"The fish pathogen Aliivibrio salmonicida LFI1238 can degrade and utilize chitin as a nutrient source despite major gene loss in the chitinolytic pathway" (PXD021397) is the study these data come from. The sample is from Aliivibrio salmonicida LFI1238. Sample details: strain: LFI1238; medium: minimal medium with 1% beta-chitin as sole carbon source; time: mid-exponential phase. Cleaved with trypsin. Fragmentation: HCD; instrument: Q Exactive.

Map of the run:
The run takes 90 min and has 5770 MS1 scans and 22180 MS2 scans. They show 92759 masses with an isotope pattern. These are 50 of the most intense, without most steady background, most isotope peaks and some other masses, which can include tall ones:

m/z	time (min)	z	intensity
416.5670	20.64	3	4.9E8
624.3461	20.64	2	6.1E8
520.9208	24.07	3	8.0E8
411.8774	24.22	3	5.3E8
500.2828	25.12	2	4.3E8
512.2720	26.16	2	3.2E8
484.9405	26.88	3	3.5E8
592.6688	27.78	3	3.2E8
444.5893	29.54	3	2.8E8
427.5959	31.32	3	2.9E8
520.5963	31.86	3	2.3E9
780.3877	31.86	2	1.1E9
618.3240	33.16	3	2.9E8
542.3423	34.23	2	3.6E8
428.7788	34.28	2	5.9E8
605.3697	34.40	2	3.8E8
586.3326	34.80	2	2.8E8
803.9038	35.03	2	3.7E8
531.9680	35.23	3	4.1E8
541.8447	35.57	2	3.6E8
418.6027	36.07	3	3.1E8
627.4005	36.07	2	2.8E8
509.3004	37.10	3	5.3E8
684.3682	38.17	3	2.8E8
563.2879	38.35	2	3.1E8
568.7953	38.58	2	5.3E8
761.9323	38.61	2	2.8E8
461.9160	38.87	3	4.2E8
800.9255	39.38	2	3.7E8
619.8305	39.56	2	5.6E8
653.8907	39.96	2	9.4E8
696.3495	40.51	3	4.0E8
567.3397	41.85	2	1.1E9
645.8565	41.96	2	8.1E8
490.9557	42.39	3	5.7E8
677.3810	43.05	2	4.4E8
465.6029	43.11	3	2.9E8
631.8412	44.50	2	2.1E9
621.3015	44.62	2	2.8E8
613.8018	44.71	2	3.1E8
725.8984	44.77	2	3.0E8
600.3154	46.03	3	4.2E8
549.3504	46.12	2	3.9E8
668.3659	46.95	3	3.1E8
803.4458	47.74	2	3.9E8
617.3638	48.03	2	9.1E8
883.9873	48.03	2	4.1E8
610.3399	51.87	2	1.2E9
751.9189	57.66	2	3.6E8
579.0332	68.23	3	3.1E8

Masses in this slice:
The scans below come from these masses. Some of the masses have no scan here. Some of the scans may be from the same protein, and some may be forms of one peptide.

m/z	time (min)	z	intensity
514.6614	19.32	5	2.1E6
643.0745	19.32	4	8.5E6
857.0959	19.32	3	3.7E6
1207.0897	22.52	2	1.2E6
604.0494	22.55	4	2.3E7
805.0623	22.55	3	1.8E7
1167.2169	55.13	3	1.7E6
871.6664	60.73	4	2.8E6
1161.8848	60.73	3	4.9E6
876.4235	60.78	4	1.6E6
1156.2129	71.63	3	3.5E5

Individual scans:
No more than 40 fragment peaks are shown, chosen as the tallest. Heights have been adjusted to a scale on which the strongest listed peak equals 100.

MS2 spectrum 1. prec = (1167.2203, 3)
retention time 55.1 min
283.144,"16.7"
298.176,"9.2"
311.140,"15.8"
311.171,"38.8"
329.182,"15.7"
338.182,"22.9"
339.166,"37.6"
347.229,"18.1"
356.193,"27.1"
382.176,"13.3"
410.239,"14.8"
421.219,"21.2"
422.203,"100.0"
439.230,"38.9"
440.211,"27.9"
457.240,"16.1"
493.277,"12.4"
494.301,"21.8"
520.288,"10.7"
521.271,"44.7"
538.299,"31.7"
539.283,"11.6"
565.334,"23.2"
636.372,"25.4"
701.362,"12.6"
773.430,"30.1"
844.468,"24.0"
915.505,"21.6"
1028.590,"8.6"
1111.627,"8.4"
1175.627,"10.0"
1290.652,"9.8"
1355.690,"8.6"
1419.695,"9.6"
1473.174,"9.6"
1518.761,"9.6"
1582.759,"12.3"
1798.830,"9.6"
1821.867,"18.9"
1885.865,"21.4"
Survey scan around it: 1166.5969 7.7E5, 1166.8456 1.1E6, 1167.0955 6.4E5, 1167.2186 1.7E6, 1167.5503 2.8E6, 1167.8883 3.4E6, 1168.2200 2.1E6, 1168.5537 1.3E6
Peaks accounted for:
b4-H2O 439.230
int VQT-H2O 311.171
b3-NH3 339.166
b5-H2O 538.299
y7 773.430
b4-NH3 440.211
b3 356.193
y6 636.372
y8 844.468
y5 565.334
b3-H2O 338.182
y4 494.301
y9 915.505
y17 1885.865
y17-CH4SO 1821.867
y3 347.229
int YF-CO 283.144
b4 457.240
int YF 311.140
int VQT 329.182
int YFA 382.176
b6-H2O 701.362
y14 1582.759
b5-NH3 539.283
y11 1175.627
y12 1290.652
y16 1798.830
y13 1419.695
y14-CH4SO 1518.761
y10 1028.590
y13-CH4SO 1355.690
y11-CH4SO 1111.627
Possible identities:
1) QVQTVYFAFDNSTISSEYEDM[+15.9949]LAAHAAFLSK (confidence 99%)
Protein: Peptidoglycan-associated lipoprotein (pal, B6EGK4)

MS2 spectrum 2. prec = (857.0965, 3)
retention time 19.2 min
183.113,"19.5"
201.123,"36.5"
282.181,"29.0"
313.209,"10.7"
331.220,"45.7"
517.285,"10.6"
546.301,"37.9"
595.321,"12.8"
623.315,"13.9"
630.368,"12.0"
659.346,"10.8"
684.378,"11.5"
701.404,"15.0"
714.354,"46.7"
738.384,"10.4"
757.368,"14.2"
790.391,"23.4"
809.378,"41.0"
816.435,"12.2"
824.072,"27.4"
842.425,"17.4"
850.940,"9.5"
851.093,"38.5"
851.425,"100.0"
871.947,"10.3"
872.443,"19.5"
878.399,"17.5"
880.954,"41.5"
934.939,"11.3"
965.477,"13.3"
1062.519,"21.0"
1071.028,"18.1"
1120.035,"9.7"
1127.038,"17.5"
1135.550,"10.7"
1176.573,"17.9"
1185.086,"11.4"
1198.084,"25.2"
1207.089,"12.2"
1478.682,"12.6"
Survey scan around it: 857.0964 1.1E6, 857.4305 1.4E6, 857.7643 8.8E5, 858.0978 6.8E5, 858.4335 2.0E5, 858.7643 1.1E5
Peaks accounted for:
prec-NH3 3+ 851.425
y2 331.220
y15 2+ 880.954
b8 809.378
prec-H2O 3+ 851.093
y9 2+ 546.301
b2 201.123
b3-H2O 282.181
y22 3+ 824.072
b22 2+ 1198.084
y21 3+ 790.391
y19-NH3 2+ 1062.519
y15-NH3 2+ 872.443
b2-H2O 183.113
y19 2+ 1071.028
y21-NH3 2+ 1176.573
b16 2+ 878.399
y20-NH3 2+ 1127.038
y6 701.404
y20 3+ 757.368
b6 623.315
y17-NH3 2+ 965.477
a6 595.321
b14 1478.682
y14 2+ 816.435
y5 630.368
y6-NH3 684.378
y21 2+ 1185.086
b17 2+ 934.939
y11 2+ 659.346
y20 2+ 1135.550
y2-H2O 313.209
y4 517.285
y13 2+ 738.384
y15-H2O 2+ 871.947
b21 2+ 1120.035
Possible identities:
1) VTVEGHADERGTPEYNIALGERR (confidence 99%)
Protein: Peptidoglycan-associated lipoprotein (pal, B6EGK4)

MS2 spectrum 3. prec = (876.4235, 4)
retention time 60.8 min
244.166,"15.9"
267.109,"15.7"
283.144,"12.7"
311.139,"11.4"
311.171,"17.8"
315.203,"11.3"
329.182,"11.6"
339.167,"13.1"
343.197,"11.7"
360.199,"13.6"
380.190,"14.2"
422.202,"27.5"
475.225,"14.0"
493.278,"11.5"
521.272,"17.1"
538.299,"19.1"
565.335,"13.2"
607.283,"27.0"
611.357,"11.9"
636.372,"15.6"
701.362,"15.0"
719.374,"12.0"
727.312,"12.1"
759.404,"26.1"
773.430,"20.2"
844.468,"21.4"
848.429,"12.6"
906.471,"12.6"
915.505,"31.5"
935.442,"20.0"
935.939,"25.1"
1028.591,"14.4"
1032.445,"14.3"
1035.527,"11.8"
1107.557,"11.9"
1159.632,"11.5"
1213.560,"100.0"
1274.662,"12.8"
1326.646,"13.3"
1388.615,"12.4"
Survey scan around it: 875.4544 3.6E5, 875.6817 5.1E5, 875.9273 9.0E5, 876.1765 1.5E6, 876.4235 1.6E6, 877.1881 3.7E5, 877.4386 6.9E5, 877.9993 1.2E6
Peaks accounted for:
y9 915.505
y8 844.468
y7 773.430
b5-H2O 538.299
int VQT-H2O 311.171
y6 636.372
b6-H2O 701.362
y10 1028.591
y5 565.335
b3-NH3 339.167
b7-H2O 848.429
b6 719.374
int VQT 329.182
Possible identities:
1) QVQTVYFAFDNSTISSEYEDM[+15.9949]LAAHAAFLSK at M+3 (confidence 55%)
Protein: Peptidoglycan-associated lipoprotein (pal, B6EGK4), if the peptide is right

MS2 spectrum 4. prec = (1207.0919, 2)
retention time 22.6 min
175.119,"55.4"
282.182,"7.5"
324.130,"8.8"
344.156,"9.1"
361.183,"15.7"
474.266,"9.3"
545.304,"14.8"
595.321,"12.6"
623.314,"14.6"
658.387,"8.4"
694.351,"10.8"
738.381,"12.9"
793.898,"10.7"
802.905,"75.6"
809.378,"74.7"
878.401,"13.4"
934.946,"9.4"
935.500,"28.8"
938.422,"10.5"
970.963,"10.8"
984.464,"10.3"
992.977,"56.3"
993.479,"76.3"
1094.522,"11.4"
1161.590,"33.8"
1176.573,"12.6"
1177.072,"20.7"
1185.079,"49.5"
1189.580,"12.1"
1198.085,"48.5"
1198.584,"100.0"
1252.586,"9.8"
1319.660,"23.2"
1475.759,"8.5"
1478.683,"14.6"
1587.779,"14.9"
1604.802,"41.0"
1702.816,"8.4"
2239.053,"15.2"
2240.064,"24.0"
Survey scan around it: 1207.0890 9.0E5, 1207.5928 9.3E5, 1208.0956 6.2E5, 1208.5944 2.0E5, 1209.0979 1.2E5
Relative to scan 2, this peptide measures about 156.10 Da lighter. Shared peaks include scan 2's b6, b8, b14, b16 2+ and b17 2+. Moved by the same mass, divided by the ion's charge: that scan's y2 to 175.119 (y1 here), y4 to 361.183 (y3 here), y5 to 474.266 (y4 here), y6 to 545.304 (y5 here), y14 2+ to 738.381 (y13 2+ here).
Peaks accounted for:
prec-NH3 2+ 1198.584
y18 2+ 13C 993.479
y14 2+ 802.905
b8 809.378
y18 2+ 992.977
y1 175.119
prec-H2O 2+ 1198.085
y14 1604.802
y10 1161.590
y8 935.500
b21 13C 2240.064
y12 1319.660
y3 361.183
b21 2239.053
y14-NH3 1587.779
y5 545.304
b6 623.314
b14 1478.683
b16 2+ 878.401
y13 2+ 738.381
a6 595.321
b10 1094.522
b7 694.351
y14-H2O 2+ 793.898
b9 938.422
y18-NH3 2+ 984.464
b12 1252.586
b17 2+ 934.946
y4 474.266
y3-NH3 344.156
int EGH 324.130
y13 1475.759
y15-NH3 1702.816
y6 658.387
b3-H2O 282.182
Possible identities:
1) VTVEGHADERGTPEYNIALGER (confidence 99%)
Protein: Peptidoglycan-associated lipoprotein (pal, B6EGK4)

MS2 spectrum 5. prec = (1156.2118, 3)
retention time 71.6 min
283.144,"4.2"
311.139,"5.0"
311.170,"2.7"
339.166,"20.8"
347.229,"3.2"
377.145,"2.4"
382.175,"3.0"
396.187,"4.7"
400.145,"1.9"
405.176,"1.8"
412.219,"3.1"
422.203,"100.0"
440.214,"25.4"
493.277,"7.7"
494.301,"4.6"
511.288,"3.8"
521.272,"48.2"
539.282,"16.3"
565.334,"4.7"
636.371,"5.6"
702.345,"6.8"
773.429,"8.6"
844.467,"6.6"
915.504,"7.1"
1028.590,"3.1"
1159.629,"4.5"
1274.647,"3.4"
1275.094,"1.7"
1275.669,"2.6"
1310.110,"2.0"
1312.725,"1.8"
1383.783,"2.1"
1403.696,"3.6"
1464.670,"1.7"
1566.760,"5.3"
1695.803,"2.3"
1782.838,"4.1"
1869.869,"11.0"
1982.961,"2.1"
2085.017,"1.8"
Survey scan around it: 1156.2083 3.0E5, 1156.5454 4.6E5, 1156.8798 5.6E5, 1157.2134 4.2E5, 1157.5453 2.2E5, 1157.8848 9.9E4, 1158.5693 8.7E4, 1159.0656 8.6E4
Against scan 1, the neutral mass is about 33.03 Da lighter. Shared peaks include that scan's y3, y4, y5, y6, y7, y8, y9 and y10.
Peaks accounted for:
b4-H2O 422.203
b5-H2O 521.272
b4 440.214
b3 339.166
b5 539.282
y17 1869.869
y7 773.429
y9 915.504
b6 702.345
y8 844.467
y6 636.371
y14 1566.760
int YF 311.139
y5 565.334
y4 494.301
y11 1159.629
int YF-CO 283.144
y16 1782.838
a5 511.288
y13 1403.696
y12 1274.647
y3 347.229
a4 412.219
y10 1028.590
int YFA 382.175
a3 311.170
int FDN 377.145
y15 1695.803
y18 1982.961
y26 2+ 1464.670
Possible identities:
1) [-17.0265]-QVQTVYFAFDNSTISSEYEDMLAAHAAFLSK (confidence 99%)
Protein: Peptidoglycan-associated lipoprotein (pal, B6EGK4)

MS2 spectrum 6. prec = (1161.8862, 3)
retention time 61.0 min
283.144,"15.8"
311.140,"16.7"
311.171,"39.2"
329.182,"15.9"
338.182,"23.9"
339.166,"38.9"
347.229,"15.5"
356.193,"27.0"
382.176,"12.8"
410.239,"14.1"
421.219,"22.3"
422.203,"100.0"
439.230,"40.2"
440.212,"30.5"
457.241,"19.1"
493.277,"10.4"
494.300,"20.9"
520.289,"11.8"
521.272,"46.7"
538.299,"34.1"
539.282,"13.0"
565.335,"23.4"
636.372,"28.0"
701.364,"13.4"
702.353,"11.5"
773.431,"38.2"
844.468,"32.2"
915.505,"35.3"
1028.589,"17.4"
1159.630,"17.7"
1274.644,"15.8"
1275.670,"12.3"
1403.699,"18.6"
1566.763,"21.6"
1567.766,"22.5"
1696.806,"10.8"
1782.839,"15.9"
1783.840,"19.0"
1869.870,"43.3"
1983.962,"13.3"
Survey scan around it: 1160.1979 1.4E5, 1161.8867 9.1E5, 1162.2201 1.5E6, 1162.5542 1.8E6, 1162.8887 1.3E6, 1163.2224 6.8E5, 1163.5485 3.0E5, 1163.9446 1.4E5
Against scan 1, the neutral mass is about 16.00 Da lighter. Recurring here: that scan's y3, y4, y5, y6, y7, y8, y9 and y10. Moved by the same mass: that scan's y11 to 1159.630, y13 to 1403.699, y14 to 1566.763, y16 to 1782.839, y17 to 1869.870.
Peaks accounted for:
y17 1869.870
b4-H2O 439.230
int VQT-H2O 311.171
b3-NH3 339.166
y7 773.431
y9 915.505
b5-H2O 538.299
y8 844.468
b4-NH3 440.212
y6 636.372
b3 356.193
b3-H2O 338.182
y5 565.335
y14 13C 1567.766
y14 1566.763
y4 494.300
b4 457.241
y16 13C 1783.840
y13 1403.699
y11 1159.630
y10 1028.589
int YF 311.140
int VQT 329.182
y16 1782.839
int YF-CO 283.144
y3 347.229
b6-H2O 701.364
b5-NH3 539.282
int YFA 382.176
y13 2+ 702.353
Possible identities:
1) QVQTVYFAFDNSTISSEYEDMLAAHAAFLSK (confidence 99%)
Protein: Peptidoglycan-associated lipoprotein (pal, B6EGK4)

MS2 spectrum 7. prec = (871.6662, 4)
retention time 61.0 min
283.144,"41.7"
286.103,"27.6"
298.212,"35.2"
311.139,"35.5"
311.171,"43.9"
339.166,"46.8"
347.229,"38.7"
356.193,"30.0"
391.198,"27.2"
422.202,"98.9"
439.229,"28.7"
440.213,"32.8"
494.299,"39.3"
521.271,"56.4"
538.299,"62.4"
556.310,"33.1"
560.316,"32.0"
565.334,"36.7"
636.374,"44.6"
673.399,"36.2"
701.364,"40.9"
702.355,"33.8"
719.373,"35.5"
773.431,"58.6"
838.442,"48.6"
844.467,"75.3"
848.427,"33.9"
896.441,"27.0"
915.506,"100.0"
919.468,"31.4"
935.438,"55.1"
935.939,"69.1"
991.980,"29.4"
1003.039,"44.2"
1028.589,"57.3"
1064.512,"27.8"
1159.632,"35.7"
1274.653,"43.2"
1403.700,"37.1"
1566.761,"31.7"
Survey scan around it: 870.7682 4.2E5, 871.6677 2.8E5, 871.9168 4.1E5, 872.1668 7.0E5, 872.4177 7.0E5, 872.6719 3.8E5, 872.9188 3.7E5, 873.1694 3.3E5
The same neutral mass as scan 6, in a different charge state and at about the same time. The peaks in common include scan 6's y7, y8, y9, y10, y11, y13, y13 2+ and y14.
Peaks accounted for:
y9 915.506
y8 844.467
y17 2+ 13C 935.939
b5-H2O 538.299
y7 773.431
y10 1028.589
y17 2+ 935.438
b3-NH3 339.166
y6 636.374
y12 1274.653
int YF-CO 283.144
b6-H2O 701.364
y4 494.299
y3 347.229
y13 1403.700
y5 565.334
y11 1159.632
int YF 311.139
b6 719.373
b7-H2O 848.427
y13 2+ 702.355
b5 556.310
b4-NH3 440.213
y14 1566.761
b8-H2O 919.468
b3 356.193
y18 2+ 991.980
b4-H2O 439.229
Possible identities:
1) QVQTVYFAFDNSTISSEYEDMLAAHAAFLSK (confidence 99%)
Protein: Peptidoglycan-associated lipoprotein (pal, B6EGK4)

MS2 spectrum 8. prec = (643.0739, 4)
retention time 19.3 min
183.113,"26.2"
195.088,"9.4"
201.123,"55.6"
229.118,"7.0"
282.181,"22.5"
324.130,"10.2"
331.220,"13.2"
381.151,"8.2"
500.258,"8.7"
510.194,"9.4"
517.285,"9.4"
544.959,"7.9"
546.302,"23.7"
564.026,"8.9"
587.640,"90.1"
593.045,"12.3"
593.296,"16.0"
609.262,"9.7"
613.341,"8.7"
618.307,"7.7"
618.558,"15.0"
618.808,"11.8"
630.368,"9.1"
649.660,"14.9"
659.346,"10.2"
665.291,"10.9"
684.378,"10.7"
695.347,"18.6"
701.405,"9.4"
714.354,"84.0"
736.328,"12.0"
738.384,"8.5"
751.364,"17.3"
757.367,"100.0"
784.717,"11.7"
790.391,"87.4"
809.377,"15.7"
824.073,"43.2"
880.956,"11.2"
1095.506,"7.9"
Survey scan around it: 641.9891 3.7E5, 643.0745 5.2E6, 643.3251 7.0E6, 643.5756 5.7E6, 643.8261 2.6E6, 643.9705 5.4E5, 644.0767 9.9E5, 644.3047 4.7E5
The same neutral mass as scan 2, at another charge and at about the same time. Recurring here: that scan's y6, y9 2+, y11 2+, y13 2+, y15 2+, y20 3+, y21 3+ and y22 3+.
Peaks accounted for:
y20 3+ 757.367
y15 3+ 587.640
y21 3+ 790.391
y19 3+ 714.354
b2 201.123
y22 3+ 824.073
b2-H2O 183.113
y9 2+ 546.302
b3-H2O 282.181
y18 3+ 695.347
y21 4+ 13C 593.296
b8 809.377
y22 4+ 13C 618.558
y17 3+ 649.660
y2 331.220
y21 4+ 593.045
y22 4+ 13C2 618.808
y15 2+ 880.956
y6-NH3 684.378
int EGH 324.130
y11 2+ 659.346
y4 517.285
y6 701.405
int GH 195.088
y5 630.368
y5-NH3 613.341
y4-NH3 500.258
y13 2+ 738.384
int GHAD 381.151
y22 4+ 618.307
int VE 229.118
Possible identities:
1) VTVEGHADERGTPEYNIALGERR (confidence 99%)
Protein: Peptidoglycan-associated lipoprotein (pal, B6EGK4)

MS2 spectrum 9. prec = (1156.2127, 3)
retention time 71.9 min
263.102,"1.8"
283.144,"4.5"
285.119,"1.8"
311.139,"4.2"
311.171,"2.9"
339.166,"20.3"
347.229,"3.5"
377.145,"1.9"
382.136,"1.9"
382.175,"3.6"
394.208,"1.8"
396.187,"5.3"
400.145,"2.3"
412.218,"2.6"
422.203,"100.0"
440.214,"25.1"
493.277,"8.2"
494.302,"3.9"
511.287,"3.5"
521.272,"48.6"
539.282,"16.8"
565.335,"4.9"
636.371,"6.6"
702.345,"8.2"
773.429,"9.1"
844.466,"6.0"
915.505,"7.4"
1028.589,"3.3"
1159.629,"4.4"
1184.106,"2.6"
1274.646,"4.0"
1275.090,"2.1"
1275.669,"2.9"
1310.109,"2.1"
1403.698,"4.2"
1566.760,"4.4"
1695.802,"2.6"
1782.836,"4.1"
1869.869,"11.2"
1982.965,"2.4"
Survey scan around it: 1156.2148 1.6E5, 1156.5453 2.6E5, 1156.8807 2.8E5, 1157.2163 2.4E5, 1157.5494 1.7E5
Same precursor as scan 5 and at about the same time. The peaks in common include scan 5's y11, y12, y13, y14, y15, y16, y17 and y18.
Peaks accounted for:
b4-H2O 422.203
b5-H2O 521.272
b4 440.214
b3 339.166
b5 539.282
y17 1869.869
y7 773.429
b6 702.345
y9 915.505
y6 636.371
y8 844.466
y5 565.335
int YF-CO 283.144
y14 1566.760
y11 1159.629
y13 1403.698
int YF 311.139
y16 1782.836
y12 1274.646
y4 494.302
int YFA 382.175
y3 347.229
a5 511.287
y10 1028.589
a3 311.171
y15 1695.802
a4 412.218
y18 1982.965
int FDN 377.145
int FD 263.102
Possible identities:
1) [-17.0265]-QVQTVYFAFDNSTISSEYEDMLAAHAAFLSK (confidence 99%)
Protein: Peptidoglycan-associated lipoprotein (pal, B6EGK4)

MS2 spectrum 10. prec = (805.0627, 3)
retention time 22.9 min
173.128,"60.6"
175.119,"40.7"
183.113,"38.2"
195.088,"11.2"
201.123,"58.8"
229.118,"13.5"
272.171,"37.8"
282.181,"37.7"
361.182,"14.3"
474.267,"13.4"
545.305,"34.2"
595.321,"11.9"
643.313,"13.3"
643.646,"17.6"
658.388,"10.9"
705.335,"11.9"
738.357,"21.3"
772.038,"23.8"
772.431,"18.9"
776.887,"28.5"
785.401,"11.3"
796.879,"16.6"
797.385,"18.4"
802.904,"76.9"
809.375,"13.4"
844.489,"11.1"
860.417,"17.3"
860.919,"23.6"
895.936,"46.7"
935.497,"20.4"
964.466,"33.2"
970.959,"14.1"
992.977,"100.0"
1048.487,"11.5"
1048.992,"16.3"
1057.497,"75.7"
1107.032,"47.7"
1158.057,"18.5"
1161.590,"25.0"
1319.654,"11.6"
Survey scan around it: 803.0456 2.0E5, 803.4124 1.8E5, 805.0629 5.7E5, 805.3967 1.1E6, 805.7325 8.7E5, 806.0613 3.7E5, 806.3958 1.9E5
Same neutral mass as scan 4, at another charge and at about the same time. Recurring here: scan 4's y4, y5, y6, y8, y10, y12, y14 2+ and y18 2+.
Peaks accounted for:
y18 2+ 992.977
y14 2+ 802.904
y19 2+ 1057.497
a2 173.128
b2 201.123
y20 2+ 1107.032
y16 2+ 895.936
y1 175.119
b2-H2O 183.113
b3-H2O 282.181
y5 545.305
y17 2+ 964.466
y10 1161.590
y21 3+ 772.038
y15 2+ 13C 860.919
y20 3+ 738.357
y8 935.497
y7 772.431
y15 2+ 860.417
y19-NH3 2+ 1048.992
y3 361.182
int VE 229.118
y4 474.267
b8 809.375
y19 3+ 705.335
y12 1319.654
y19-H2O 2+ 1048.487
int GH 195.088
y6 658.388
Possible identities:
1) VTVEGHADERGTPEYNIALGER (confidence 99%)
Protein: Peptidoglycan-associated lipoprotein (pal, B6EGK4)

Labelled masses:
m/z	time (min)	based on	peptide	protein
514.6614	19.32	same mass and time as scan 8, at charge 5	VTVEGHADERGTPEYNIALGERR	pal
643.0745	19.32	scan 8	VTVEGHADERGTPEYNIALGERR	pal
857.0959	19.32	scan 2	VTVEGHADERGTPEYNIALGERR	pal
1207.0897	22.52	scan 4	VTVEGHADERGTPEYNIALGER	pal
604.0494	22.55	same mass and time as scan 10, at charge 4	VTVEGHADERGTPEYNIALGER	pal
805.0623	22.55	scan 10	VTVEGHADERGTPEYNIALGER	pal
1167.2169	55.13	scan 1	QVQTVYFAFDNSTISSEYEDM[+15.9949]LAAHAAFLSK	pal
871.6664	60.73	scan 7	QVQTVYFAFDNSTISSEYEDMLAAHAAFLSK	pal
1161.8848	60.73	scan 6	QVQTVYFAFDNSTISSEYEDMLAAHAAFLSK	pal
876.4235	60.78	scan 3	QVQTVYFAFDNSTISSEYEDM[+15.9949]LAAHAAFLSK at M+3 (uncertain)	pal, if the peptide is right
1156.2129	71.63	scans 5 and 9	[-17.0265]-QVQTVYFAFDNSTISSEYEDMLAAHAAFLSK	pal

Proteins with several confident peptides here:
- Scans 1, 2, 4, 5, 6, 7, 8, 9 and 10: 3 peptides of Peptidoglycan-associated lipoprotein (pal, B6EGK4). These scans cover residues 79-109 and 115-137 of its 185 residues. Scan 3 may belong here too.